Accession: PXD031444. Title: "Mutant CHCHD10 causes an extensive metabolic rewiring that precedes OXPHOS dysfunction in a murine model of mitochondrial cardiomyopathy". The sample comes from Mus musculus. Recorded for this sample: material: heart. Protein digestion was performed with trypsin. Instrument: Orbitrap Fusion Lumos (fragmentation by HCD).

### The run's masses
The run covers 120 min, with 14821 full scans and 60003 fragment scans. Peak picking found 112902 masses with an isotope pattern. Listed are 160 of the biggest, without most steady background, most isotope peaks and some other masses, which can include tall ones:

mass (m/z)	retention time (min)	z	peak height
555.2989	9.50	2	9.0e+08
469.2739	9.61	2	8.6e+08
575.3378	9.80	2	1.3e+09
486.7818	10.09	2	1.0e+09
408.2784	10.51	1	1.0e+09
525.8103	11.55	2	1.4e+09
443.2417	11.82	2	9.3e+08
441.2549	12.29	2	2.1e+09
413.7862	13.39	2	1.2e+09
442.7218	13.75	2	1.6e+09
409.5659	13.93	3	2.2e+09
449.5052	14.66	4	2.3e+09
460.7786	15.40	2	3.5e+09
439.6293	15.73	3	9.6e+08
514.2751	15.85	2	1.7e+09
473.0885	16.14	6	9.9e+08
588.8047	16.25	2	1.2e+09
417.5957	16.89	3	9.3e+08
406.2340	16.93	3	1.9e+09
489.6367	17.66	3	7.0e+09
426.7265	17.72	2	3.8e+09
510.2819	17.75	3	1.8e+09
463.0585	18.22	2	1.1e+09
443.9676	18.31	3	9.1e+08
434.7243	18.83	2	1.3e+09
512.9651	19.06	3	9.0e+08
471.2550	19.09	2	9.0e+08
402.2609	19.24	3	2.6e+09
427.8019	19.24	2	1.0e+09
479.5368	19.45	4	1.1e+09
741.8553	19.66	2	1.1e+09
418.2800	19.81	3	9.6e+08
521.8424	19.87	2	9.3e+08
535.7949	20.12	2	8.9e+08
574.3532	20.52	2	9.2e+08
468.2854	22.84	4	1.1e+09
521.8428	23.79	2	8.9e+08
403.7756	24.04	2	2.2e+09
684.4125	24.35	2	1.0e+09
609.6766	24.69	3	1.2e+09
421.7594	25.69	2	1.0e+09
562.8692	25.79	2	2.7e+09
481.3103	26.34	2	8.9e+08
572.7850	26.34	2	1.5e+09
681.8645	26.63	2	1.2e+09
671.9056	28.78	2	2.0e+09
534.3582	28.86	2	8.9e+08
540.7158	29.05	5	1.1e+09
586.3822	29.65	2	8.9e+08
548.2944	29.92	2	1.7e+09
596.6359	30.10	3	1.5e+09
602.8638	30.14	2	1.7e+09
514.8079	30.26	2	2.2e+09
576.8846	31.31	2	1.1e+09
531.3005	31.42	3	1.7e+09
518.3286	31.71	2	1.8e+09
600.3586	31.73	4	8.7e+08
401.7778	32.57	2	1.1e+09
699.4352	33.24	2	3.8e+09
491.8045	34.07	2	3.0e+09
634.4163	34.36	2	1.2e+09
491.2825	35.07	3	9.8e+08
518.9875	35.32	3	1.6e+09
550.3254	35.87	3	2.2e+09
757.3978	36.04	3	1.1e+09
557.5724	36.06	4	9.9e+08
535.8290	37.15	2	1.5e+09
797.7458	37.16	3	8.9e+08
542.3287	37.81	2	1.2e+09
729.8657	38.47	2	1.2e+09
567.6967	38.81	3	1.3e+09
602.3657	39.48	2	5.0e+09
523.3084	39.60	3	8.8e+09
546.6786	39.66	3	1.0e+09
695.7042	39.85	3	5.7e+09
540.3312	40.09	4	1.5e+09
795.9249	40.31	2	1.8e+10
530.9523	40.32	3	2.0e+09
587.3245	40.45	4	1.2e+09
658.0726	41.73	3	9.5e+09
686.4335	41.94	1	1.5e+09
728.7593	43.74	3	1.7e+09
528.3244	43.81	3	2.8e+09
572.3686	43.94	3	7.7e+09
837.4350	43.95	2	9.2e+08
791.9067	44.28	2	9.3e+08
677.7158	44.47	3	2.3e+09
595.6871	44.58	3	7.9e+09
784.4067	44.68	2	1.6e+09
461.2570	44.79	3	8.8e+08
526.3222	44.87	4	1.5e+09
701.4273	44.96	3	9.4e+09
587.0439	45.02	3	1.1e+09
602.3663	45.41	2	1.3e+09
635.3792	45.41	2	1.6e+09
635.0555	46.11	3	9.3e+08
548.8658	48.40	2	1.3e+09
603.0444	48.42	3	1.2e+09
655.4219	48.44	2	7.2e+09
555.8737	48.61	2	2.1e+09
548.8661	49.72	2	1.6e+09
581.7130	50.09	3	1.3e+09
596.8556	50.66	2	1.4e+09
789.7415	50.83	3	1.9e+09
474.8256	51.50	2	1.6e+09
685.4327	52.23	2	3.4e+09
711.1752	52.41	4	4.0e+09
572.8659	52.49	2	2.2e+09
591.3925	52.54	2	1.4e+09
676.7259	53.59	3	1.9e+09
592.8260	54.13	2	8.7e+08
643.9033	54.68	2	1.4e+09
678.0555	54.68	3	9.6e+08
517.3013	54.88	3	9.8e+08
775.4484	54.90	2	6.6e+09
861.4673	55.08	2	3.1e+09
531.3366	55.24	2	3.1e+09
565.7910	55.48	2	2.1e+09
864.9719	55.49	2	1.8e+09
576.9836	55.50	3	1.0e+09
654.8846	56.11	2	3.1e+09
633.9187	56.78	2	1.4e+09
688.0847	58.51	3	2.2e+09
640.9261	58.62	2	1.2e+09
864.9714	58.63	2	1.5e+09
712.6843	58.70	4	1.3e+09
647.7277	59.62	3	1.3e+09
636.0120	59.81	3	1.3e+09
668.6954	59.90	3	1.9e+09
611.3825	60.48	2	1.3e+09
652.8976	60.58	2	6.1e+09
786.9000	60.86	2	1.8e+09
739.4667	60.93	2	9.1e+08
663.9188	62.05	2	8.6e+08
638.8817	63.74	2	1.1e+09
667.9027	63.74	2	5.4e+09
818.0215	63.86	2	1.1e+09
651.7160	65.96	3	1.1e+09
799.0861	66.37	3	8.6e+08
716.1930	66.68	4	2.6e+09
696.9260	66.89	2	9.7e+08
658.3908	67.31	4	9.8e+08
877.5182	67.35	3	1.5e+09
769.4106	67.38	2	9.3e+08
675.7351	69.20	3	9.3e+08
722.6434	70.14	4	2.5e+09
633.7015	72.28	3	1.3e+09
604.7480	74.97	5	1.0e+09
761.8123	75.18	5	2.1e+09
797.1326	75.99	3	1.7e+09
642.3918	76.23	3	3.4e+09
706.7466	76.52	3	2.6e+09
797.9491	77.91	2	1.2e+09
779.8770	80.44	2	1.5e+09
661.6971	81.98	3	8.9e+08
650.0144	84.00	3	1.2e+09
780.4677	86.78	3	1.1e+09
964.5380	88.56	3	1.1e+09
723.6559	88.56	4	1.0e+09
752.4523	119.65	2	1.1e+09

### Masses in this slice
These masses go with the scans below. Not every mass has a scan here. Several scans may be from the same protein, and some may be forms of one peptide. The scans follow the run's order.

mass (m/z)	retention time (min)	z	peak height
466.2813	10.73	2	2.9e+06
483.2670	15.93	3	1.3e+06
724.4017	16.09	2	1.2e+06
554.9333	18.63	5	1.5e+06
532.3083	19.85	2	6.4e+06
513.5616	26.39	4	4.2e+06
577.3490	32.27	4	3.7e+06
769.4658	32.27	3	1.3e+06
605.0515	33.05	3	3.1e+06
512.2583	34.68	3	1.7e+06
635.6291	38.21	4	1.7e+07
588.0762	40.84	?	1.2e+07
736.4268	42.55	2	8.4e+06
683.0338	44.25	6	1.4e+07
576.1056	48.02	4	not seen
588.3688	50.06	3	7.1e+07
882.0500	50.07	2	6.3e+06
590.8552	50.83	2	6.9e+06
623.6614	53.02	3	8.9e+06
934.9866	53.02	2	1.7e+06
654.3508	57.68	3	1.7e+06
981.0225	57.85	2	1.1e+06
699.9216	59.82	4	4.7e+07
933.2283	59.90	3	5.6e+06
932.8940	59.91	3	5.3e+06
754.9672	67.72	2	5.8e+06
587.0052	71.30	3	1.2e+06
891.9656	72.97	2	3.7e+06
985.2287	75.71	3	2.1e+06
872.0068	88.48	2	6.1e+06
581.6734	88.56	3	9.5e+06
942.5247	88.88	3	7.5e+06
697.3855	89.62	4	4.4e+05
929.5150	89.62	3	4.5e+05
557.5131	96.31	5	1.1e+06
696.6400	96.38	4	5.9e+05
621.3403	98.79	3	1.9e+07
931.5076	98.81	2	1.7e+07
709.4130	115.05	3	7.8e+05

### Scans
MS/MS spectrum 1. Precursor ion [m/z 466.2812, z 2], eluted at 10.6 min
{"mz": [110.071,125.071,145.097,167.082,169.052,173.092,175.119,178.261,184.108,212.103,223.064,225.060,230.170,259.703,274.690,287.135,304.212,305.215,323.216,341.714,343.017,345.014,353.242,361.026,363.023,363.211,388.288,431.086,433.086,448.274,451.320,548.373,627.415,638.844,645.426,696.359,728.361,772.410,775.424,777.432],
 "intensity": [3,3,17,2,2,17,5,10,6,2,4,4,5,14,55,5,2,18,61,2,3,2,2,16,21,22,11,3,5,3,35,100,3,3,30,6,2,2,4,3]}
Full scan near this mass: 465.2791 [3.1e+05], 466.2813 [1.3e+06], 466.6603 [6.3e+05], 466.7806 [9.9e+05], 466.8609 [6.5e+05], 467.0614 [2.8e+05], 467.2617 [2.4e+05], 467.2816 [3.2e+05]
Likeliest peptide: unidentified

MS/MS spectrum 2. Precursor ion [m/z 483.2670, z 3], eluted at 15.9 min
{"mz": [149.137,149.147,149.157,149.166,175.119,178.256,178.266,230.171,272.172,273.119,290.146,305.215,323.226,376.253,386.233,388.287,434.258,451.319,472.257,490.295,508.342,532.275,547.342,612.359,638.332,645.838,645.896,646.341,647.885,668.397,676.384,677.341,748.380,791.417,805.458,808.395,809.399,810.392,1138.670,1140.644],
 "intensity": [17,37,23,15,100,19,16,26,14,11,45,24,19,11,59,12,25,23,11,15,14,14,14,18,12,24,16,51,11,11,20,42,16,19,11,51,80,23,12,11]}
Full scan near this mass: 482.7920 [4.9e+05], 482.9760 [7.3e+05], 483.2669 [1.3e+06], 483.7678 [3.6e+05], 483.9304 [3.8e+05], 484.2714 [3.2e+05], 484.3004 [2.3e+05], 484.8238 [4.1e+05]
Likeliest peptide: [TMTpro]-AEGDAAALNRR
How sure: 0.90
Source protein: Tropomyosin alpha-4 chain (Tpm4, Q6IRU2)
Peak identities: 175.119 [y1] | 386.233 [y7(2+)] | 677.341 [b4] | 305.215 [tag ion] | 612.359 [y5-NH3] | 748.380 [b5] | 472.257 [y9(2+)] | 376.253 [b1]

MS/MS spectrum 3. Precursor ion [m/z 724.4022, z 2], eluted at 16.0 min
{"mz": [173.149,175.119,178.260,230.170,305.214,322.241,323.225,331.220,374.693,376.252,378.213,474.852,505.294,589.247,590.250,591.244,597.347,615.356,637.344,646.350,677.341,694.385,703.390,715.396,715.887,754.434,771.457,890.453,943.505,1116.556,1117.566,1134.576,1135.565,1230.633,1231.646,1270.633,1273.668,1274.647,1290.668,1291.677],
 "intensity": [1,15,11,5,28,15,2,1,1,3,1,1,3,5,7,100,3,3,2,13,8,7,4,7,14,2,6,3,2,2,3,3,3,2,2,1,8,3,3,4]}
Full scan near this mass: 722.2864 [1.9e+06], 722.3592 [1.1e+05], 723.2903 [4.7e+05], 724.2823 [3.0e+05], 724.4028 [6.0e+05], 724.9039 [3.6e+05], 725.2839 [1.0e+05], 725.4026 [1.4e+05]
The same neutral mass as scan 2, in a different charge state and at about the same time. Recurring here: that scan's b1, b4 and y1.
Likeliest peptide: [TMTpro]-AEGDAAALNRR
How sure: 0.99
Source protein: Tropomyosin alpha-4 chain (Tpm4, Q6IRU2)
Peak identities: 305.214 [tag ion] | 175.119 [y1] | 715.887 [prec-NH3(2+)] | 1273.668 [b10] | 677.341 [b4] | 715.396 [prec-H2O(2+)] | 771.457 [y7] | 890.453 [b7] | 505.294 [b2] | 376.252 [b1] | 754.434 [y7-NH3] | 637.344 [b10(2+)] | 943.505 [y9] | 331.220 [y2]

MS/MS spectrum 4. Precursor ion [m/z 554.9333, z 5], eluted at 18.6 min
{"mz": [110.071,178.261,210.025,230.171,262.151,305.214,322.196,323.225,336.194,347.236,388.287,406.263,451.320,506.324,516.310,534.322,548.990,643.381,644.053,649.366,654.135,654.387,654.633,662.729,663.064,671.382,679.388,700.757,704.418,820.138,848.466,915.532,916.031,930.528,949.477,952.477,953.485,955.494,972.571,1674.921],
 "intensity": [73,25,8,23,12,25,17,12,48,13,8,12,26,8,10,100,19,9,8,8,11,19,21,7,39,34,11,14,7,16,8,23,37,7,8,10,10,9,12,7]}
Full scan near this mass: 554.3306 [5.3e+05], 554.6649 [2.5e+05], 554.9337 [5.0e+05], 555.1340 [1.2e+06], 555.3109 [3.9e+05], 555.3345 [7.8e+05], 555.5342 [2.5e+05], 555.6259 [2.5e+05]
Likeliest peptide: [TMTpro]-TQHIGNQEENK[TMTpro]K[TMTpro]K[TMTpro]
How sure: 0.99
Source protein: Receptor-type tyrosine-protein phosphatase C (Ptprc, P06800)
Peak identities: 534.322 [b2] | 110.071 [H immonium] | 336.194 [b3(2+)] | 663.064 [y9(3+)] | 671.382 [b3] | 451.320 [y1] | 305.214 [tag ion] | 700.757 [y10(3+)] | 406.263 [b1] | 516.310 [b2-H2O] | 643.381 [a3] | 644.053 [y8(3+)] | 506.324 [a2]

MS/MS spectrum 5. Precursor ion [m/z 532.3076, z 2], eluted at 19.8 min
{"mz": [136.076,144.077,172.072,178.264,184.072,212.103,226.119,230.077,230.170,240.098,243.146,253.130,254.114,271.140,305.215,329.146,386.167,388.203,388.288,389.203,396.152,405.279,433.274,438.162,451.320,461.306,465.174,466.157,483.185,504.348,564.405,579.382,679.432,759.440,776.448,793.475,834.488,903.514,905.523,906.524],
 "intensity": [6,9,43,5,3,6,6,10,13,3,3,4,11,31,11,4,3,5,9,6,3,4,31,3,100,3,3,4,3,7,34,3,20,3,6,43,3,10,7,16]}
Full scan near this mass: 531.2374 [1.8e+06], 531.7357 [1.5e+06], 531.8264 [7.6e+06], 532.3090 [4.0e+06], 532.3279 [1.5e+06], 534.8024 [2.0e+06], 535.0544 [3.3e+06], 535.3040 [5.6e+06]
Likeliest peptide: NGVNDIK[TMTpro]
How sure: 0.98
Source protein: cAMP-dependent protein kinase catalytic subunit alpha (Prkaca, P05132)
Peak identities: 451.320 [y1] | 793.475 [y4] | 172.072 [b2] | 564.405 [y2] | 271.140 [b3] | 679.432 [y3] | 254.114 [b3-NH3] | 305.215 [tag ion] | 230.077 [int ND] | 144.077 [a2] | 776.448 [y4-NH3] | 329.146 [int VND] | 253.130 [b3-H2O] | 386.167 [int GVND] | 243.146 [a3] | 483.185 [b5-NH3]

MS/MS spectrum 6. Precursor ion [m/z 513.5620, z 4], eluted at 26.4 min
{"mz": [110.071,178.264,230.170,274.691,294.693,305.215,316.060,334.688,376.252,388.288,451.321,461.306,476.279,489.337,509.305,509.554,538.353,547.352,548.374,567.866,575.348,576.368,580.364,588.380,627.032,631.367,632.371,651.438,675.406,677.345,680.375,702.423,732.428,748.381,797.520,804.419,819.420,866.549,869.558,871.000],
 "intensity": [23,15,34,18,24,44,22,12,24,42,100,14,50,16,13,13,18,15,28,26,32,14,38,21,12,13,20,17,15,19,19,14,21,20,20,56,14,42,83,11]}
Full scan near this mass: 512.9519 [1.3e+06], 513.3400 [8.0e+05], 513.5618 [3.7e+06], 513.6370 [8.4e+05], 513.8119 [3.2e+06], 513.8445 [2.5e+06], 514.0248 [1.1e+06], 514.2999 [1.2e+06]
Likeliest peptide: [TMTpro]-NGVNDIK[TMTpro]NHK[TMTpro]
How sure: 0.99
Source protein: cAMP-dependent protein kinase catalytic subunit alpha (Prkaca, P05132)
Peak identities: 451.321 [y1] | 804.419 [b5] | 476.279 [b2] | 305.215 [tag ion] | 575.348 [b3] | 567.866 [y4(2+)] | 294.693 [y2(2+)] | 110.071 [H immonium] | 732.428 [b8(2+)] | 588.380 [y2] | 675.406 [b7(2+)] | 547.352 [a3] | 702.423 [y3] | 509.554 [prec-NH3(4+) M+1] | 509.305 [prec-NH3(4+)]

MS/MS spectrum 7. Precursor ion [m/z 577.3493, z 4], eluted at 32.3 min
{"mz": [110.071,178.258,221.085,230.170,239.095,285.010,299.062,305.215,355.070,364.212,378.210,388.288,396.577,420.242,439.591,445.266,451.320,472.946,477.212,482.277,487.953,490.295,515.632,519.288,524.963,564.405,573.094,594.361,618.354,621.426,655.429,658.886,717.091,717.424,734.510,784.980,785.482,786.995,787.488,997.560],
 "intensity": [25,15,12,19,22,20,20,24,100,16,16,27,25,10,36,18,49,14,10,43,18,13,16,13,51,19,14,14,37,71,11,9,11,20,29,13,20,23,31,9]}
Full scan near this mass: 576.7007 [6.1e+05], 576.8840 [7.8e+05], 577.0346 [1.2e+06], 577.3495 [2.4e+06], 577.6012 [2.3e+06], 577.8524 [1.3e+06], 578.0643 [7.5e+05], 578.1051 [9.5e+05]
Likeliest peptide: [TMTpro]-ANQHK[TMTpro]EQQLGLK[TMTpro]
How sure: 0.99
Source protein: COP9 signalosome complex subunit 7a (Cops7a, Q9CZ04)
Peak identities: 621.426 [y3] | 524.963 [b8(3+)] | 451.320 [y1] | 482.277 [b7(3+)] | 618.354 [b3] | 439.591 [b6(3+)] | 734.510 [y4] | 110.071 [H immonium] | 396.577 [b5(3+)] | 305.215 [tag ion] | 564.405 [y2] | 378.210 [b4(2+)] | 594.361 [b5(2+)] | 573.094 [prec-NH3(4+)] | 490.295 [b2] | 658.886 [b6(2+)]

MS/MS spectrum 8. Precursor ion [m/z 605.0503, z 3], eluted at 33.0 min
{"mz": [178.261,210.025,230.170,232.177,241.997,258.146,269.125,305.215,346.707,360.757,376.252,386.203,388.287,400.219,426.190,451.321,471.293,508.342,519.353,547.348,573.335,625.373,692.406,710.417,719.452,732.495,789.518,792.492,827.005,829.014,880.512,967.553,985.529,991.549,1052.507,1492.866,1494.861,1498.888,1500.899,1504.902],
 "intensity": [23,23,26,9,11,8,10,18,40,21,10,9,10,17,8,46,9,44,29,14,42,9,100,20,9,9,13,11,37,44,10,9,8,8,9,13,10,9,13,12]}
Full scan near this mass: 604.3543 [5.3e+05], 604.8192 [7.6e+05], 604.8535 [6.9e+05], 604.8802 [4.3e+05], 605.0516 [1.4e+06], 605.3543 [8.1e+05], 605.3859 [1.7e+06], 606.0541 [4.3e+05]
Likeliest peptide: [TMTpro]-ASEK[TMTpro]GPALK[TMTpro]
How sure: 0.90
Source protein: Phosphatidylinositol 4-kinase alpha (Pi4ka, E9Q3L2)
Peak identities: 451.321 [y1] | 305.215 [tag ion] | 789.518 [y5] | 376.252 [b1] | 719.452 [y8(2+)] | 625.373 [b7(2+)] | 732.495 [y4]

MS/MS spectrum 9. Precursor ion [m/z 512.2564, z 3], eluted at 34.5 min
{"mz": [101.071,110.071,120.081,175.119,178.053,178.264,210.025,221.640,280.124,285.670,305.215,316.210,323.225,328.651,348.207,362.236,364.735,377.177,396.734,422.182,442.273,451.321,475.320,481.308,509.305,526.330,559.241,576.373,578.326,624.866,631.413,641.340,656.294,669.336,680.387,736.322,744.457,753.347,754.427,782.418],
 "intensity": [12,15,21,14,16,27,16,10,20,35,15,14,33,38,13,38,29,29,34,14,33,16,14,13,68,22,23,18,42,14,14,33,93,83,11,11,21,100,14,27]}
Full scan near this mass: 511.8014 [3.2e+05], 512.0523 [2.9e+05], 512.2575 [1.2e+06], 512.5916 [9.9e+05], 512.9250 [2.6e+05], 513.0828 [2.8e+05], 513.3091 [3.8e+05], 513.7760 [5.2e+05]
Likeliest peptide: [TMTpro]-GFC[Carbamidomethyl]LPPHC[Carbamidomethyl]SR
How sure: 0.99
Source protein: Creatine kinase B-type (Ckb, Q04447)
Peak identities: 753.347 [y6] | 656.294 [y5] | 669.336 [b3] | 509.305 [b2] | 328.651 [y5(2+)] | 362.236 [b1] | 641.340 [a3] | 377.177 [y6(2+)] | 782.418 [b4] | 559.241 [y4] | 120.081 [F immonium] | 280.124 [y4(2+)] | 110.071 [H immonium] | 305.215 [tag ion] | 754.427 [a4] | 422.182 [y3] | 175.119 [y1] | 481.308 [a2] | 736.322 [y6-NH3]

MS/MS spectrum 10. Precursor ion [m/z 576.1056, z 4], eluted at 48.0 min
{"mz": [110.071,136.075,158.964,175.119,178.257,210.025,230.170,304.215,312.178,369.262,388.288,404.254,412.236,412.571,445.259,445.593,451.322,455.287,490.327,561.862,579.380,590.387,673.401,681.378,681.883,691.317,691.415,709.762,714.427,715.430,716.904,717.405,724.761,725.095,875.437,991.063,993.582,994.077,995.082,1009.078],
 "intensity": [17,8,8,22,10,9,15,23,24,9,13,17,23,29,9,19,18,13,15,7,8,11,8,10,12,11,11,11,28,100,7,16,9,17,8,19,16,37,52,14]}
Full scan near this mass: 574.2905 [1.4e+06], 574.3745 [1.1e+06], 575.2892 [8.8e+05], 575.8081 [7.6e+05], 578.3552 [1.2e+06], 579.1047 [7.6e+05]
Likeliest peptide: [TMTpro]-K[TMTpro]IEISVSEAEK[TMTpro]R
How sure: 0.99
Source protein: Sorting nexin-4 (Snx4, Q91YJ2)
Peak identities: 304.215 [y2(2+)] | 175.119 [y1] | 404.254 [y4(2+)] | 717.405 [y10-H2O(2+)] | 490.327 [b3(2+)] | 590.387 [b5(2+)] | 709.762 [b11(3+)] | 369.262 [b1(2+)]

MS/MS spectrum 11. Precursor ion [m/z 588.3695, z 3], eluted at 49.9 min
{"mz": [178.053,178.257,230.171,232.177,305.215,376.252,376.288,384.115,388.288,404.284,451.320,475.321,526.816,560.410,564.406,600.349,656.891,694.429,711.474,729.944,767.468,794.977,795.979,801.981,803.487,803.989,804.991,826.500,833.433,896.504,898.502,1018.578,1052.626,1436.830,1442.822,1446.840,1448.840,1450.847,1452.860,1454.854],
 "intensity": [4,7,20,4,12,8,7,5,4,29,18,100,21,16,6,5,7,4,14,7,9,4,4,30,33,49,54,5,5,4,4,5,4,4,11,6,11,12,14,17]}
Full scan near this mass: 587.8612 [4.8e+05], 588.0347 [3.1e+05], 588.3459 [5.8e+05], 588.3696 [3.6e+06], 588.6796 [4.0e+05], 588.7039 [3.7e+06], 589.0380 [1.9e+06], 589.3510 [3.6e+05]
Likeliest peptide: [TMTpro]-AK[TMTpro]EDFLK[TMTpro]
How sure: 0.99
Source protein: cAMP-dependent protein kinase catalytic subunit alpha (Prkaca, P05132)
Peak identities: 526.816 [b4(2+)] | 451.320 [y1] | 711.474 [y3] | 305.215 [tag ion] | 376.252 [b1] | 656.891 [b6(2+)] | 564.406 [y2] | 600.349 [b5(2+)] | 826.500 [y4] | 694.429 [y6(2+)] | 1052.626 [b4]

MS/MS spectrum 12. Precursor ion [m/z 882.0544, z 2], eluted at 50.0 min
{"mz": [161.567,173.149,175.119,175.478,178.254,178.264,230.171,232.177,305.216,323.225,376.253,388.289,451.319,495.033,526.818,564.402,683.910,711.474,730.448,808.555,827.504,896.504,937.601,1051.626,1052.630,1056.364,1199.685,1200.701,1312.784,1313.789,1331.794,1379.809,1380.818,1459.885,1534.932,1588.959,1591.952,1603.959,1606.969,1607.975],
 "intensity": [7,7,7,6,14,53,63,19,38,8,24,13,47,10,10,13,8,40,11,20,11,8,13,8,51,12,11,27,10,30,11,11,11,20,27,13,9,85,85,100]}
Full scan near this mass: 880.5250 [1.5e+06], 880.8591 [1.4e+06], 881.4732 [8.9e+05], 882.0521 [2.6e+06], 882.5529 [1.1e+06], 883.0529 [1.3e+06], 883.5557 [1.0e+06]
The same neutral mass as scan 11, at another charge and at about the same time. Recurring here: scan 11's b1, b4, b4(2+), y1, y2 and y3.
Likeliest peptide: [TMTpro]-AK[TMTpro]EDFLK[TMTpro]
How sure: 0.90
Source protein: cAMP-dependent protein kinase catalytic subunit alpha (Prkaca, P05132)
Peak identities: 1052.630 [b4] | 451.319 [y1] | 711.474 [y3] | 305.216 [tag ion] | 376.253 [b1] | 808.555 [b2] | 937.601 [b3] | 564.402 [y2] | 1199.685 [b5] | 1312.784 [b6] | 526.818 [b4(2+)]

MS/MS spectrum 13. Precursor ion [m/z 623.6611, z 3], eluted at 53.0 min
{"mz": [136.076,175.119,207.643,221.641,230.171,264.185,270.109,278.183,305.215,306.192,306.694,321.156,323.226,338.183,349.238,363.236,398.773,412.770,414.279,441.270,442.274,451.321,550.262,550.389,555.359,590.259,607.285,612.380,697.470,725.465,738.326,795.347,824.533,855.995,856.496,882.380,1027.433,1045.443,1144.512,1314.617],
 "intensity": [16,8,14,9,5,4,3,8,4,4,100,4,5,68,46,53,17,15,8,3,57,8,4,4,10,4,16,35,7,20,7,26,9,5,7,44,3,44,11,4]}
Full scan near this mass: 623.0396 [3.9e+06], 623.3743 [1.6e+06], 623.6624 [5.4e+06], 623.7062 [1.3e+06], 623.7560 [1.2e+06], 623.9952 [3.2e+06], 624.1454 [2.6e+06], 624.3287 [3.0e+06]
Likeliest peptide: [TMTpro]-HIGLVYSGMGPDYR
How sure: 0.99
Source protein: Proteasome subunit alpha type-2 (Psma2, P49722)
Peak identities: 306.694 [b3(2+)] | 338.183 [y2] | 442.274 [b1] | 363.236 [b4(2+)] | 1045.443 [y9] | 882.380 [y8] | 612.380 [b3] | 795.347 [y7] | 725.465 [b4] | 136.076 [Y immonium] | 607.285 [y5] | 412.770 [b5(2+)] | 1144.512 [y10] | 555.359 [b2] | 221.641 [b1(2+)] | 824.533 [b5] | 278.183 [b2(2+)] | 414.279 [a1] | 175.119 [y1] | 738.326 [y6] | 697.470 [a4] | 590.259 [y5-NH3] | 305.215 [tag ion] | 550.262 [y4] | 1314.617 [y12] | 321.156 [y2-NH3] | 1027.433 [y9-H2O] | 270.109 [int GPD]

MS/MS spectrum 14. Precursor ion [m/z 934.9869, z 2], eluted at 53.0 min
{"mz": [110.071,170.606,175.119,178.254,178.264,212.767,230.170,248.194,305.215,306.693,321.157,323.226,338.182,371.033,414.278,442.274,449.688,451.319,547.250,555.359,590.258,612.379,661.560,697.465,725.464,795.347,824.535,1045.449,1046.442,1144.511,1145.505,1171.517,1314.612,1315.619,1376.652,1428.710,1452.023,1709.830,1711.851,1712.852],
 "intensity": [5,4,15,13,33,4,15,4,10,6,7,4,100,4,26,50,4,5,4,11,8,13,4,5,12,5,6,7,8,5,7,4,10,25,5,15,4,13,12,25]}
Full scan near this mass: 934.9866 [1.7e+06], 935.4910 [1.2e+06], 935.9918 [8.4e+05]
The same neutral mass as scan 13, at another charge and at about the same time. The peaks in common include that scan's b4, b5, y1, y2, y7, y9, y10 and y12.
Likeliest peptide: [TMTpro]-HIGLVYSGMGPDYR
How sure: 0.99
Source protein: Proteasome subunit alpha type-2 (Psma2, P49722)
Peak identities: 338.182 [y2] | 442.274 [b1] | 414.278 [a1] | 175.119 [y1] | 612.379 [b3] | 725.464 [b4] | 555.359 [b2] | 305.215 [tag ion] | 1314.612 [y12] | 590.258 [y5-NH3] | 1045.449 [y9] | 321.157 [y2-NH3] | 824.535 [b5] | 697.465 [a4] | 110.071 [H immonium] | 795.347 [y7] | 1144.511 [y10]

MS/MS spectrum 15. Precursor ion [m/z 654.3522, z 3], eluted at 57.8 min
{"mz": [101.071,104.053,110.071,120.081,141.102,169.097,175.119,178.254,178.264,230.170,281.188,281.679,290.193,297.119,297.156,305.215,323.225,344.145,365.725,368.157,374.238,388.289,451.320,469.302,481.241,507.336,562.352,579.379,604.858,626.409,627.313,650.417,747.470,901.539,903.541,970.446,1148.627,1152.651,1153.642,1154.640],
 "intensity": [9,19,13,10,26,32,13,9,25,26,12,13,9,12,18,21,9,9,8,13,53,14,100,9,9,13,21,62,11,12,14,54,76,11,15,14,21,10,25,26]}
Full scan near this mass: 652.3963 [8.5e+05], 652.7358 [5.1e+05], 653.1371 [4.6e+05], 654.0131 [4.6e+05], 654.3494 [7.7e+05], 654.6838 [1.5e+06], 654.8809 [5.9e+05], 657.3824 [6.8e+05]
Likeliest peptide: LEQGQAIDDLMPAQK[TMTpro]
How sure: 0.90
Source protein: Creatine kinase B-type (Ckb, Q04447)
Peak identities: 451.320 [y1] | 747.470 [y4] | 579.379 [y2] | 650.417 [y3] | 374.238 [y4(2+)] | 169.097 [int PA] | 141.102 [int PA-CO] | 562.352 [y2-NH3] | 305.215 [tag ion] | 104.053 [M immonium] | 297.156 [int PAQ] | 627.313 [b6] | 970.446 [b9] | 281.679 [y2-NH3(2+)] | 344.145 [int IDD] | 101.071 [Q immonium] | 290.193 [y2(2+)] | 365.725 [y4-NH3(2+)]

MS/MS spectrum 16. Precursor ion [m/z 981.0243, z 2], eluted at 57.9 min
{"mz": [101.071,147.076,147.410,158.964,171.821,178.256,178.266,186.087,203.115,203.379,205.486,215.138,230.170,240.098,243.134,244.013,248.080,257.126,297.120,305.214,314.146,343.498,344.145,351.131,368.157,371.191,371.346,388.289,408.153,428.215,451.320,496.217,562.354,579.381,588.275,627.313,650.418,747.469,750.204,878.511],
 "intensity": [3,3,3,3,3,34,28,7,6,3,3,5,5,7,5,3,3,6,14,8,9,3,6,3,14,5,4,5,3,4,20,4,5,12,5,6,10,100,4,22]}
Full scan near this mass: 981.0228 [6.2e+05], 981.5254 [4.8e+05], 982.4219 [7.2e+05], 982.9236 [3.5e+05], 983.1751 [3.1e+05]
Same neutral mass as scan 15, in a different charge state and at about the same time. The peaks in common include scan 15's b6, y1, y2, y3 and y4.
Likeliest peptide: LEQGQAIDDLMPAQK[TMTpro]
How sure: 0.99
Source protein: Creatine kinase B-type (Ckb, Q04447)
Peak identities: 747.469 [y4] | 878.511 [y5] | 451.320 [y1] | 579.381 [y2] | 650.418 [y3] | 314.146 [int QGQ] | 305.214 [tag ion] | 186.087 [int QG] | 344.145 [int IDD] | 257.126 [int GQA] | 627.313 [b6] | 562.354 [y2-NH3] | 371.191 [b3] | 243.134 [b2] | 215.138 [a2] | 428.215 [b4] | 101.071 [Q immonium]

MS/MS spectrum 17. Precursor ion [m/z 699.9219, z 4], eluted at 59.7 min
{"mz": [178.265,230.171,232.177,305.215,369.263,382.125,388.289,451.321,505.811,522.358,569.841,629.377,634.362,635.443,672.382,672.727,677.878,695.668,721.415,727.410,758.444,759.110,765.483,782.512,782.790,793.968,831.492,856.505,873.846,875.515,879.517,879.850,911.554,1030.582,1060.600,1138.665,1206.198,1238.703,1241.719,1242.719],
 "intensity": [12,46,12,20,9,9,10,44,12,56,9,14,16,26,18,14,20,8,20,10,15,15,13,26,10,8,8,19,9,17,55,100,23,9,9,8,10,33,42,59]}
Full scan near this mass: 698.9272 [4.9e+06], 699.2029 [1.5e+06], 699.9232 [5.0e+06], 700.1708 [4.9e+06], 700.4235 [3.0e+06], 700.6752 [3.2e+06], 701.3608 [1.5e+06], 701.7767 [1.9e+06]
Likeliest peptide: [TMTpro]-K[TMTpro]GSEQESVK[TMTpro]EFLAK[TMTpro]
How sure: 0.99
Source protein: cAMP-dependent protein kinase catalytic subunit alpha (Prkaca, P05132)
Peak identities: 522.358 [y2] | 451.321 [y1] | 782.512 [y4] | 635.443 [y3] | 911.554 [y5] | 721.415 [b11(3+)] | 305.215 [tag ion] | 677.878 [b7(2+)] | 634.362 [b6(2+)] | 759.110 [b12(3+)] | 629.377 [b9(3+)] | 765.483 [y8(2+)] | 505.811 [b4(2+)] | 782.790 [b13(3+)] | 727.410 [b8(2+)] | 369.263 [b1(2+)] | 569.841 [b5(2+)] | 1030.582 [y13(2+)] | 695.668 [prec-NH3(4+)] | 1138.665 [b5]

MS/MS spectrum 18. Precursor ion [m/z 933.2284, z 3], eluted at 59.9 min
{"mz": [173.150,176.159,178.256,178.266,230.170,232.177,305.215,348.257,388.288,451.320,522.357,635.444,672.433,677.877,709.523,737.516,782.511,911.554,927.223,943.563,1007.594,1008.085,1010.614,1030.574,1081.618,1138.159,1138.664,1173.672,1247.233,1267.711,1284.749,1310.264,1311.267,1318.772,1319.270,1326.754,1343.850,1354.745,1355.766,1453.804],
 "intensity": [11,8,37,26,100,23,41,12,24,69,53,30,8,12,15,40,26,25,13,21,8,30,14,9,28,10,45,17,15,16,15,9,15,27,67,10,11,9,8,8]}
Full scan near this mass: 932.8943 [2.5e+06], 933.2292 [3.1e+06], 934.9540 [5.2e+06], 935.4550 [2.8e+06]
Likeliest peptide: [TMTpro]-K[TMTpro]GSEQESVK[TMTpro]EFLAK[TMTpro] at M+1
How sure: 0.99
Source protein: cAMP-dependent protein kinase catalytic subunit alpha (Prkaca, P05132)
Peak identities: 451.320 [y1] | 522.357 [y2] | 1138.664 [b5] | 305.215 [tag ion] | 737.516 [b1] | 635.444 [y3] | 1008.085 [b10(2+)] | 1081.618 [b11(2+)] | 782.511 [y4] | 911.554 [y5] | 943.563 [b9(2+)] | 1173.672 [b13(2+)] | 1267.711 [b6] | 709.523 [a1] | 1010.614 [b4] | 927.223 [prec-NH3(3+)] | 677.877 [b7(2+)] | 1343.850 [y6] | 1138.159 [b12(2+)] | 1326.754 [a7] | 1354.745 [b7] | 1030.574 [y13(2+)] | 672.433 [y6(2+)] | 1453.804 [b8]

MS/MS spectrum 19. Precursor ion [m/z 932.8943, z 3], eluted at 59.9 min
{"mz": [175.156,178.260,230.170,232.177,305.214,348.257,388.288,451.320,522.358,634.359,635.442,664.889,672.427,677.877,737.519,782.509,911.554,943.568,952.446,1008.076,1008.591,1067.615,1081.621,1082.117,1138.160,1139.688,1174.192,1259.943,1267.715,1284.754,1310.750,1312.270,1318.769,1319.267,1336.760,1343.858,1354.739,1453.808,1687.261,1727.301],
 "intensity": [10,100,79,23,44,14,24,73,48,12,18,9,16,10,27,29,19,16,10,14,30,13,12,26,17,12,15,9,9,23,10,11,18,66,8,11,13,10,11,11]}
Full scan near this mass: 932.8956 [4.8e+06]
The same neutral mass as scan 17, in a different charge state and at about the same time. Recurring here: that scan's b6(2+), b7(2+), y1, y2, y3, y4 and y5.
Likeliest peptide: [TMTpro]-K[TMTpro]GSEQESVK[TMTpro]EFLAK[TMTpro]
How sure: 0.99
Source protein: cAMP-dependent protein kinase catalytic subunit alpha (Prkaca, P05132)
Peak identities: 451.320 [y1] | 522.358 [y2] | 305.214 [tag ion] | 782.509 [y4] | 737.519 [b1] | 1082.117 [b11(2+) M+1] | 911.554 [y5] | 635.442 [y3] | 1138.160 [b12(2+)] | 943.568 [b9(2+)] | 672.427 [y6(2+)] | 1008.076 [b10(2+)] | 1354.739 [b7] | 1081.621 [b11(2+)] | 634.359 [b6(2+)] | 1343.858 [y6] | 677.877 [b7(2+)] | 1453.808 [b8] | 1267.715 [b6]

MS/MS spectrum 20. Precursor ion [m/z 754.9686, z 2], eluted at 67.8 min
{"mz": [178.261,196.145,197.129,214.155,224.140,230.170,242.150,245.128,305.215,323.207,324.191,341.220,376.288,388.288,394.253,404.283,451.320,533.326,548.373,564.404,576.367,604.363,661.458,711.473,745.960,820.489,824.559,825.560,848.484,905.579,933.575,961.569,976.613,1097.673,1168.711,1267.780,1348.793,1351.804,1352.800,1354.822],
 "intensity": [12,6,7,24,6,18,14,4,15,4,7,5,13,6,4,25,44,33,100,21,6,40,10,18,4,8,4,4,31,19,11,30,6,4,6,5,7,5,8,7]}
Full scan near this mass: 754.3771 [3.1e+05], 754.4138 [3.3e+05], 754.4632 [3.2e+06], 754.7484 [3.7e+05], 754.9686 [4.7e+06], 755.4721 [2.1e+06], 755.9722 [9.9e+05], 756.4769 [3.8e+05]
Likeliest peptide: [TMTpro]-VEAPFIPK[TMTpro]
How sure: 0.99
Source protein: cAMP-dependent protein kinase catalytic subunit alpha (Prkaca, P05132) (or a close relative)
Peak identities: 548.373 [y2] | 451.320 [y1] | 604.363 [b3] | 533.326 [b2] | 848.484 [b5] | 961.569 [b6] | 404.283 [b1] | 905.579 [y5] | 305.215 [tag ion] | 376.288 [a1] | 933.575 [a6] | 661.458 [y3] | 820.489 [a5] | 576.367 [a3] | 976.613 [y6] | 745.960 [prec-H2O(2+)] | 245.128 [int PF]

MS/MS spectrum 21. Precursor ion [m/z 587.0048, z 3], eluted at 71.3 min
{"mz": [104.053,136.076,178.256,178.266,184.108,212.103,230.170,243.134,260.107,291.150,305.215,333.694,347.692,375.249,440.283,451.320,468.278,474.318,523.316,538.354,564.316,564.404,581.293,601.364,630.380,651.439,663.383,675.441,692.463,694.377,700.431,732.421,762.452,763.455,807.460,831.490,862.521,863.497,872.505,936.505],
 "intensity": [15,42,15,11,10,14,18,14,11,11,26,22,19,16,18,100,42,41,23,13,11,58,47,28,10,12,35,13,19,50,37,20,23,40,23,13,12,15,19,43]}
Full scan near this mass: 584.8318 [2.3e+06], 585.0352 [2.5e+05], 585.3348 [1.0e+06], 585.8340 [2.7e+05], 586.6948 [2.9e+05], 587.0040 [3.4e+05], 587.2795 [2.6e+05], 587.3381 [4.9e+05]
Likeliest peptide: [TMTpro]-M[Oxidation]EILEMQLK[TMTpro]
How sure: 0.99
Source protein: Tropomyosin alpha-4 chain (Tpm4, Q6IRU2)
Peak identities: 451.320 [y1] | 564.404 [y2] | 694.377 [b3] | 581.293 [b2] | 936.505 [b5] | 305.215 [tag ion] | 807.460 [b4] | 692.463 [y3] | 872.505 [b5-CH4SO] | 104.053 [M immonium] | 675.441 [y3-NH3] | 630.380 [b3-CH4SO]

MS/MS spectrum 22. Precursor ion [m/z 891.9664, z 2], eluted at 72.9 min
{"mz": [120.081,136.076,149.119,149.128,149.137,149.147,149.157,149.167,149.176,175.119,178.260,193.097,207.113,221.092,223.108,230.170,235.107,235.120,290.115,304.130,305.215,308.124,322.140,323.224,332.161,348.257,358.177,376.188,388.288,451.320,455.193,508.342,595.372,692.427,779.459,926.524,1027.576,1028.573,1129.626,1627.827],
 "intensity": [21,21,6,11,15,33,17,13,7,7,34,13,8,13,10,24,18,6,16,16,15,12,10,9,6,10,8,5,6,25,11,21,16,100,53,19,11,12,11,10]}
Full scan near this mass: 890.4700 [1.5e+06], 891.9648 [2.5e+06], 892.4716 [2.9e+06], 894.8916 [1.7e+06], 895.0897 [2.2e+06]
Likeliest peptide: GYSFSLTTFSPSGK[TMTpro]
How sure: 0.99
Source protein: Proteasome subunit alpha type-2 (Psma2, P49722)
Peak identities: 692.427 [y4] | 779.459 [y5] | 451.320 [y1] | 508.342 [y2] | 136.076 [Y immonium] | 120.081 [F immonium] | 926.524 [y6] | 235.107 [int SF] | 595.372 [y3] | 304.130 [int SFS-H2O] | 290.115 [b3-H2O] | 305.215 [tag ion] | 193.097 [a2] | 221.092 [b2] | 1028.573 [y7 M+1] | 308.124 [b3] | 455.193 [b4] | 1027.576 [y7] | 322.140 [int SFS] | 207.113 [int SF-CO] | 332.161 [int FSP]

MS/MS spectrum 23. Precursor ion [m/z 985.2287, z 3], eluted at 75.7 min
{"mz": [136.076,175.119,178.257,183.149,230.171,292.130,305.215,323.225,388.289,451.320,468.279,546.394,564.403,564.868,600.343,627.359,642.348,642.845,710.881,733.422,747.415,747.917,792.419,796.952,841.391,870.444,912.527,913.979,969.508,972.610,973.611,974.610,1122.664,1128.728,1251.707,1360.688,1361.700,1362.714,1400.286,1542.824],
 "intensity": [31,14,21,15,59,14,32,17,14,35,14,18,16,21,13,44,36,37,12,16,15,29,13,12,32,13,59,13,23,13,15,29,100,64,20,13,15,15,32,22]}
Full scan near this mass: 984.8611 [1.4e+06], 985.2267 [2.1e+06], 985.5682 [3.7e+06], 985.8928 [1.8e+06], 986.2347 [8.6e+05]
Likeliest peptide: [TMTpro]-KLAQQYYLVYQEPIPTAQLVQR
How sure: 0.70
Source protein: Proteasome subunit alpha type-2 (Psma2, P49722), if the peptide is right
Peak identities: 1122.664 [y10] | 912.527 [y8] | 305.215 [tag ion] | 136.076 [Y immonium] | 1542.824 [y13] | 1251.707 [y11] | 546.394 [b2] | 175.119 [y1] | 600.343 [b7(2+)]

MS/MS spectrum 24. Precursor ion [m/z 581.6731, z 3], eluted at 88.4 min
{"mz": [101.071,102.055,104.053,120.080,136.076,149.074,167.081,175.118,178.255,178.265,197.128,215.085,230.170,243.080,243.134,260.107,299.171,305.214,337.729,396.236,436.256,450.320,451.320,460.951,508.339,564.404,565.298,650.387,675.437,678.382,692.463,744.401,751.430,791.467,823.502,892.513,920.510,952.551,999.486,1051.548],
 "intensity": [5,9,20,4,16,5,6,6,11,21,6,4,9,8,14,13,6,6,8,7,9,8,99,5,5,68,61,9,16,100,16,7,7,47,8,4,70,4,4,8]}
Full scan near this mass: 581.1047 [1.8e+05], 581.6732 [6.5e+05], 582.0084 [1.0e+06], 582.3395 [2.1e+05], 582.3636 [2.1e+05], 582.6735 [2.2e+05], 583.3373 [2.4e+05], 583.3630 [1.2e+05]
Against scan 21, the neutral mass is about 16.00 Da lighter. Shared peaks include that scan's y1, y2 and y3. Shifted by that mass: scan 21's b2 to 565.298, b3 to 678.382, b4 to 791.467, b5 to 920.510.
Likeliest peptide: [TMTpro]-MEILEMQLK[TMTpro]
How sure: 0.99
Source protein: Tropomyosin alpha-4 chain (Tpm4, Q6IRU2)
Peak identities: 678.382 [b3] | 451.320 [y1] | 920.510 [b5] | 564.404 [y2] | 565.298 [b2] | 791.467 [b4] | 104.053 [M immonium] | 692.463 [y3] | 675.437 [y3-NH3] | 243.134 [int EI] | 260.107 [int MQ] | 650.387 [a3] | 436.256 [b1] | 102.055 [E immonium] | 823.502 [y4] | 1051.548 [b6] | 305.214 [tag ion] | 101.071 [Q immonium] | 892.513 [a5] | 952.551 [y5]

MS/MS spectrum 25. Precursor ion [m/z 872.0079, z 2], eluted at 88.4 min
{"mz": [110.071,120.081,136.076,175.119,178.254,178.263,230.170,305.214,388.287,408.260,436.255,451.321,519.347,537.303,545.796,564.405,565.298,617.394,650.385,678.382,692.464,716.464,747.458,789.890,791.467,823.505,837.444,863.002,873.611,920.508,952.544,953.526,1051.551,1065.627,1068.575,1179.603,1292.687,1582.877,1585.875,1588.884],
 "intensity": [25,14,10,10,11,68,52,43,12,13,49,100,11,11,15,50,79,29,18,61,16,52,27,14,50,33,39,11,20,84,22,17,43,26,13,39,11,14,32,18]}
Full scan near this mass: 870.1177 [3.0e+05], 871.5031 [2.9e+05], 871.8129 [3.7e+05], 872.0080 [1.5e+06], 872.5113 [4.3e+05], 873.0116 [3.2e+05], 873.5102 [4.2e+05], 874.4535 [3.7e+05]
Same neutral mass as scan 24, at another charge and at about the same time. The peaks in common include scan 24's b4, b5, b6, y1, y2, y3, y4 and y5.
Likeliest peptide: [TMTpro]-MEILEMQLK[TMTpro]
How sure: 0.99
Source protein: Tropomyosin alpha-4 chain (Tpm4, Q6IRU2)
Peak identities: 451.321 [y1] | 920.508 [b5] | 565.298 [b2] | 678.382 [b3] | 791.467 [b4] | 564.405 [y2] | 436.255 [b1] | 1051.551 [b6] | 305.214 [tag ion] | 1179.603 [b7] | 823.505 [y4] | 1065.627 [y6] | 952.544 [y5] | 650.385 [a3] | 692.464 [y3] | 408.260 [a1] | 537.303 [a2] | 1292.687 [b8] | 863.002 [prec-H2O(2+)]

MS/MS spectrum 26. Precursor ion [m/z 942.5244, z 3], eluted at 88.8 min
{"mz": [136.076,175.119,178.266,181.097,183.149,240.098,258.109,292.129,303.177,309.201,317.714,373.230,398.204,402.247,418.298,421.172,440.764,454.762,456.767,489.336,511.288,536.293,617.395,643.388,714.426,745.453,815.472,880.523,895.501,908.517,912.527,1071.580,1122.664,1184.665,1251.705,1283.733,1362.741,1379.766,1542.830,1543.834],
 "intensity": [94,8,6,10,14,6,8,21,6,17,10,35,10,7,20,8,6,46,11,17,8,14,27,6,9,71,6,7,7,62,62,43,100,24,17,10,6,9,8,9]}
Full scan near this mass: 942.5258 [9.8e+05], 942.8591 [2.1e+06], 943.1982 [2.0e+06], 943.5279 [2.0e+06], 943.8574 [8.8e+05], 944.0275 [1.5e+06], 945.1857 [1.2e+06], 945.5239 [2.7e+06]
Likeliest peptide: [TMTpro]-LAQQYYLVYQEPIPTAQLVQR
How sure: 0.99
Source protein: Proteasome subunit alpha type-2 (Psma2, P49722)
Peak identities: 1122.664 [y10] | 136.076 [Y immonium] | 745.453 [b4] | 912.527 [y8] | 908.517 [b5] | 1071.580 [b6] | 617.395 [b3] | 1184.665 [b7] | 292.129 [int QY] | 418.298 [b1] | 489.336 [b2] | 1251.705 [y11] | 456.767 [y8(2+)] | 1283.733 [b8] | 398.204 [int PTAQ] | 1379.766 [y12] | 1543.834 [y13 M+1] | 714.426 [y6] | 258.109 [int QE] | 1542.830 [y13] | 511.288 [int PTAQL] | 175.119 [y1] | 421.172 [int YQE] | 880.523 [a5] | 402.247 [y3] | 895.501 [y8-NH3] | 815.472 [y7] | 1362.741 [y12-NH3] | 303.177 [y2] | 643.388 [y5] | 240.098 [int QE-H2O]

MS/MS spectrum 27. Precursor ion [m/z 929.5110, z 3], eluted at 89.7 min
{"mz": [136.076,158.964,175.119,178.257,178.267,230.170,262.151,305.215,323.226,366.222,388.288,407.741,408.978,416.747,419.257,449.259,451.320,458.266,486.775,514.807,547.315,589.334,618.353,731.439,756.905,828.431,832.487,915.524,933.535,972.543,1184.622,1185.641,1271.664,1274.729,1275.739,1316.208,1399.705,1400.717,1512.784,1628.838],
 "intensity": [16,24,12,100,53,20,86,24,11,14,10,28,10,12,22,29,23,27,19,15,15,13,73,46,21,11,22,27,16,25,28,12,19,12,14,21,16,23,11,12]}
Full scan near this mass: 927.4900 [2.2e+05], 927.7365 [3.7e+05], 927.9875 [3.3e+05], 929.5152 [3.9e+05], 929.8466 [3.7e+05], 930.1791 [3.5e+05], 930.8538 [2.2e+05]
Likeliest peptide: [TMTpro]-NAGALTTLLDLGASPDYK[TMTpro]DSR
How sure: 0.99
Source protein: SH3 and multiple ankyrin repeat domains protein 3 (Shank3, Q4ACU6)
Peak identities: 262.151 [y2] | 618.353 [b4] | 731.439 [b5] | 1184.622 [y7] | 915.524 [b7-H2O] | 972.543 [y5] | 305.215 [tag ion] | 1400.717 [y10 M+1] | 419.257 [b1] | 832.487 [b6] | 756.905 [y11(2+)] | 486.775 [y5(2+)] | 1271.664 [y8] | 1399.705 [y10] | 933.535 [b7] | 136.076 [Y immonium] | 547.315 [b3] | 1275.739 [b10 M+1] | 1274.729 [b10] | 175.119 [y1] | 1512.784 [y11]

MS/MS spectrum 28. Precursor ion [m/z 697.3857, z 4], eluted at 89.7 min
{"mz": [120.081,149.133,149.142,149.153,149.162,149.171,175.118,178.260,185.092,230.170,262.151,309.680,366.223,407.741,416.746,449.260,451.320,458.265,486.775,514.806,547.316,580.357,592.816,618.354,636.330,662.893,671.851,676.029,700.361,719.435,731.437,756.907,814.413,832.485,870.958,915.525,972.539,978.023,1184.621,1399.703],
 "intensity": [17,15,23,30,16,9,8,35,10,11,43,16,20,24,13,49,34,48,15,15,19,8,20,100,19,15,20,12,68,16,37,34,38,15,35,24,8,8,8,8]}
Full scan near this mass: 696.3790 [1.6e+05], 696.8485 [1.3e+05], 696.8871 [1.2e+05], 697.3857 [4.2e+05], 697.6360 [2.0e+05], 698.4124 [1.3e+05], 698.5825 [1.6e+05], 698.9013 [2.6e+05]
Same neutral mass as scan 27, at another charge and at about the same time. The peaks in common include scan 27's b6, y1, y2, y5, y5(2+), y7, y10 and y11(2+).
Likeliest peptide: [TMTpro]-NAGALTTLLDLGASPDYK[TMTpro]DSR
How sure: 0.99
Source protein: SH3 and multiple ankyrin repeat domains protein 3 (Shank3, Q4ACU6)
Peak identities: 618.354 [b4] | 700.361 [y10(2+)] | 262.151 [y2] | 814.413 [y12(2+)] | 731.437 [b5] | 870.958 [y13(2+)] | 756.907 [y11(2+)] | 915.525 [b7-H2O] | 671.851 [y9(2+)] | 592.816 [y7(2+)] | 636.330 [y8(2+)] | 547.316 [b3] | 486.775 [y5(2+)] | 832.485 [b6] | 185.092 [int SP] | 972.539 [y5] | 1184.621 [y7] | 978.023 [y15(2+)] | 1399.703 [y10] | 175.118 [y1]

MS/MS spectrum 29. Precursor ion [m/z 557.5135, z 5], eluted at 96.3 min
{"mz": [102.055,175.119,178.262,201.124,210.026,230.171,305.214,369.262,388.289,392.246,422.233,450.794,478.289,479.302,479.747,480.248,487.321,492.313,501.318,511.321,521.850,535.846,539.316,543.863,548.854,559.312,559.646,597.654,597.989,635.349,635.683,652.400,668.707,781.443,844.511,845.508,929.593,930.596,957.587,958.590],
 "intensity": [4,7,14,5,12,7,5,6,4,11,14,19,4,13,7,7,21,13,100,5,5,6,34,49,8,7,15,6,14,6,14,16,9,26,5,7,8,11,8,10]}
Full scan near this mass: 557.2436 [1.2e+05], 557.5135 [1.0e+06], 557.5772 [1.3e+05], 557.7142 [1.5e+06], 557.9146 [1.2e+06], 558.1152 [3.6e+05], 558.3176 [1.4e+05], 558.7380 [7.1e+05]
Likeliest peptide: [TMTpro]-SFLEVLDGK[TMTpro]IDDLHDFRR
How sure: 0.99
Source protein: Homer protein homolog 2 (Homer2, Q9QWW1)
Peak identities: 539.316 [b2] | 781.443 [b4] | 652.400 [b3] | 422.233 [y6(2+)] | 392.246 [b1] | 175.119 [y1] | 480.248 [y7(2+) M+1] | 559.312 [y11(3+)] | 479.747 [y7(2+)] | 635.349 [y13(3+)] | 597.654 [y12(3+)] | 511.321 [a2] | 305.214 [tag ion] | 102.055 [E immonium] | 478.289 [y3]

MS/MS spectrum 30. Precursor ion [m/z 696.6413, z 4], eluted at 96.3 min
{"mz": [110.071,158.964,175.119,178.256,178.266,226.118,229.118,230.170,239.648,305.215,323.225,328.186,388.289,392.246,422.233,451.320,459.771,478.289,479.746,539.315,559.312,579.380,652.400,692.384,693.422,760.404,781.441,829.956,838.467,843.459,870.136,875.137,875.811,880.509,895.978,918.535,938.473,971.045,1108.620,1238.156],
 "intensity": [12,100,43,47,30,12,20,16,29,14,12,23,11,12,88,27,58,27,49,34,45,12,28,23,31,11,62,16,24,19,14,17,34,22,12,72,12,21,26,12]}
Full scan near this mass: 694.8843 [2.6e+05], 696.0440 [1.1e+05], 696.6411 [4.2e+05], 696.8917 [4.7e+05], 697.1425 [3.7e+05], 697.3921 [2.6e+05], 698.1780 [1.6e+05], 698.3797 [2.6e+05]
The same neutral mass as scan 29, at another charge and at about the same time. The peaks in common include scan 29's b2, b3, b4, y1, y3, y6(2+), y7(2+) and y11(3+).
Likeliest peptide: [TMTpro]-SFLEVLDGK[TMTpro]IDDLHDFRR
How sure: 0.99
Source protein: Homer protein homolog 2 (Homer2, Q9QWW1)
Peak identities: 422.233 [y6(2+)] | 781.441 [b4] | 479.746 [y7(2+)] | 559.312 [y11(3+)] | 175.119 [y1] | 539.315 [b2] | 239.648 [y3(2+)] | 652.400 [b3] | 478.289 [y3] | 1108.620 [b7] | 838.467 [y11(2+)] | 328.186 [int VLD] | 692.384 [prec-NH3(4+)] | 880.509 [b5] | 971.045 [b12(2+)] | 229.118 [int EV] | 843.459 [y6] | 829.956 [y11-NH3(2+)] | 305.215 [tag ion] | 110.071 [H immonium] | 895.978 [y12(2+)] | 392.246 [b1]

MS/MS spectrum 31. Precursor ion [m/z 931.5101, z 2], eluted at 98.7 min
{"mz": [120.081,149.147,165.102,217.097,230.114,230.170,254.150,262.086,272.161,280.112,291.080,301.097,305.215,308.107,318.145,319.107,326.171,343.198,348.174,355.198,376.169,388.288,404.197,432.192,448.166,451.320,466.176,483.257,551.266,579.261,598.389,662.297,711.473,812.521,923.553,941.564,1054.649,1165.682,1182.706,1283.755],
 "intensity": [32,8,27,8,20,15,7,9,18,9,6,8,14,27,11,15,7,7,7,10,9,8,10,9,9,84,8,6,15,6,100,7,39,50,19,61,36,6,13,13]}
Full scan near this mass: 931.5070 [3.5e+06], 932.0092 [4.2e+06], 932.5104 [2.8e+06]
Likeliest peptide: FC[Carbamidomethyl]TGLTQIETLFK[TMTpro]
How sure: 0.99
Source protein: Creatine kinase B-type (Ckb, Q04447)
Peak identities: 598.389 [y2] | 451.320 [y1] | 941.564 [y5] | 812.521 [y4] | 711.473 [y3] | 1054.649 [y6] | 120.081 [F immonium] | 308.107 [b2] | 230.114 [int TQ] | 923.553 [y5-H2O] | 272.161 [int TGL] | 551.266 [a5] | 319.107 [int C[Carbamidomethyl]TG] | 305.215 [tag ion] | 1283.755 [y8] | 1182.706 [y7] | 432.192 [int C[Carbamidomethyl]TGL] | 262.086 [int C[Carbamidomethyl]T] | 448.166 [b4-H2O] | 280.112 [a2] | 466.176 [b4] | 301.097 [int C[Carbamidomethyl]TG-H2O] | 343.198 [int LTQ] | 254.150 [int TGL-H2O] | 662.297 [b6-H2O] | 1165.682 [y7-NH3] | 579.261 [b5]

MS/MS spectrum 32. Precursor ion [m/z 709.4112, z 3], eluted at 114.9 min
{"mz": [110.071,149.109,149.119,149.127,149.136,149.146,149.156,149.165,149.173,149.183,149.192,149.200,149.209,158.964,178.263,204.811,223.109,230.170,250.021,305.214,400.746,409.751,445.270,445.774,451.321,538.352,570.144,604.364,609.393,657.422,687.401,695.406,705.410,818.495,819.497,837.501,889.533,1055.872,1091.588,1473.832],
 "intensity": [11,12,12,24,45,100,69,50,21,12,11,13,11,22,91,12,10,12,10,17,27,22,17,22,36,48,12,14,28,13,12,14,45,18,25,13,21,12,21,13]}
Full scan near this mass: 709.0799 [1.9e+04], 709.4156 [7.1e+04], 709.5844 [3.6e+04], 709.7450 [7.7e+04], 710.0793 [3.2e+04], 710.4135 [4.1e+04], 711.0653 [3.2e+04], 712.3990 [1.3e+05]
Likeliest peptide: unknown

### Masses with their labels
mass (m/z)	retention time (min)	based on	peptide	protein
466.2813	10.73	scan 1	not assigned	-
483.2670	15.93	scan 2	[TMTpro]-AEGDAAALNRR	Tpm4
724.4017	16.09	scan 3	[TMTpro]-AEGDAAALNRR	Tpm4
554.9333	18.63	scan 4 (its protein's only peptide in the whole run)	[TMTpro]-TQHIGNQEENK[TMTpro]K[TMTpro]K[TMTpro]	Ptprc (rests on one peptide)
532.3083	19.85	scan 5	NGVNDIK[TMTpro]	Prkaca
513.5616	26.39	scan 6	[TMTpro]-NGVNDIK[TMTpro]NHK[TMTpro]	Prkaca
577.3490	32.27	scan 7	[TMTpro]-ANQHK[TMTpro]EQQLGLK[TMTpro]	Cops7a
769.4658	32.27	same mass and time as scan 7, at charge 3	[TMTpro]-ANQHK[TMTpro]EQQLGLK[TMTpro]	Cops7a
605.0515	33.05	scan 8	[TMTpro]-ASEK[TMTpro]GPALK[TMTpro]	Pi4ka
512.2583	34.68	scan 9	[TMTpro]-GFC[Carbamidomethyl]LPPHC[Carbamidomethyl]SR	Ckb
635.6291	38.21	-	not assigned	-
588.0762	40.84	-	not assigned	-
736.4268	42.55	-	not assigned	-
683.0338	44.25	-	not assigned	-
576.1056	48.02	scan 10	[TMTpro]-K[TMTpro]IEISVSEAEK[TMTpro]R	Snx4
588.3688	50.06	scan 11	[TMTpro]-AK[TMTpro]EDFLK[TMTpro]	Prkaca
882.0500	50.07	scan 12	[TMTpro]-AK[TMTpro]EDFLK[TMTpro]	Prkaca
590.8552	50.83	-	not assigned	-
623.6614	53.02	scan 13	[TMTpro]-HIGLVYSGMGPDYR	Psma2
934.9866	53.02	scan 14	[TMTpro]-HIGLVYSGMGPDYR	Psma2
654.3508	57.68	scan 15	LEQGQAIDDLMPAQK[TMTpro]	Ckb
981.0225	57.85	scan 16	LEQGQAIDDLMPAQK[TMTpro]	Ckb
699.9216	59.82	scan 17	[TMTpro]-K[TMTpro]GSEQESVK[TMTpro]EFLAK[TMTpro]	Prkaca
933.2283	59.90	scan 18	[TMTpro]-K[TMTpro]GSEQESVK[TMTpro]EFLAK[TMTpro] at M+1	Prkaca
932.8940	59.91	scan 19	[TMTpro]-K[TMTpro]GSEQESVK[TMTpro]EFLAK[TMTpro]	Prkaca
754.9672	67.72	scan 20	[TMTpro]-VEAPFIPK[TMTpro]	Prkaca (or a close relative)
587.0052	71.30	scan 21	[TMTpro]-M[Oxidation]EILEMQLK[TMTpro]	Tpm4
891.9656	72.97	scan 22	GYSFSLTTFSPSGK[TMTpro]	Psma2
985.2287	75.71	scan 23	[TMTpro]-KLAQQYYLVYQEPIPTAQLVQR (uncertain)	Psma2, if the peptide is right
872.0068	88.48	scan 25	[TMTpro]-MEILEMQLK[TMTpro]	Tpm4
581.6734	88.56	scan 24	[TMTpro]-MEILEMQLK[TMTpro]	Tpm4
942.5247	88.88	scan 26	[TMTpro]-LAQQYYLVYQEPIPTAQLVQR	Psma2
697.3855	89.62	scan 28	[TMTpro]-NAGALTTLLDLGASPDYK[TMTpro]DSR	Shank3
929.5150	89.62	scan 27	[TMTpro]-NAGALTTLLDLGASPDYK[TMTpro]DSR	Shank3
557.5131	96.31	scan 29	[TMTpro]-SFLEVLDGK[TMTpro]IDDLHDFRR	Homer2
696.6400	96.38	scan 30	[TMTpro]-SFLEVLDGK[TMTpro]IDDLHDFRR	Homer2
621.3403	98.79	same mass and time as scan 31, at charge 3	FC[Carbamidomethyl]TGLTQIETLFK[TMTpro]	Ckb
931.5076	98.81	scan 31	FC[Carbamidomethyl]TGLTQIETLFK[TMTpro]	Ckb
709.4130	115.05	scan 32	not assigned	-

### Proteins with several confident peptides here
- Scans 2, 3, 21, 24 and 25: 2 peptides of Tropomyosin alpha-4 chain (Tpm4, Q6IRU2). These scans cover residues 45-55 and 105-113 of its 248 residues.
- Scans 5, 6, 11, 12, 17, 18, 19 and 20: 5 peptides of cAMP-dependent protein kinase catalytic subunit alpha (Prkaca, P05132). These scans cover residues 9-29, 287-296 and 311-318 of its 351 residues. 1 of the peptides could also come from a close relative.
- Scans 9, 15, 16 and 31: 3 peptides of Creatine kinase B-type (Ckb, Q04447). These scans cover residues 139-148, 253-265 and 367-381 of its 381 residues.
- Scans 13, 14, 22 and 26: 3 peptides of Proteasome subunit alpha type-2 (Psma2, P49722). These scans cover residues 5-18, 71-84 and 93-113 of its 234 residues. Scan 23 may belong here too.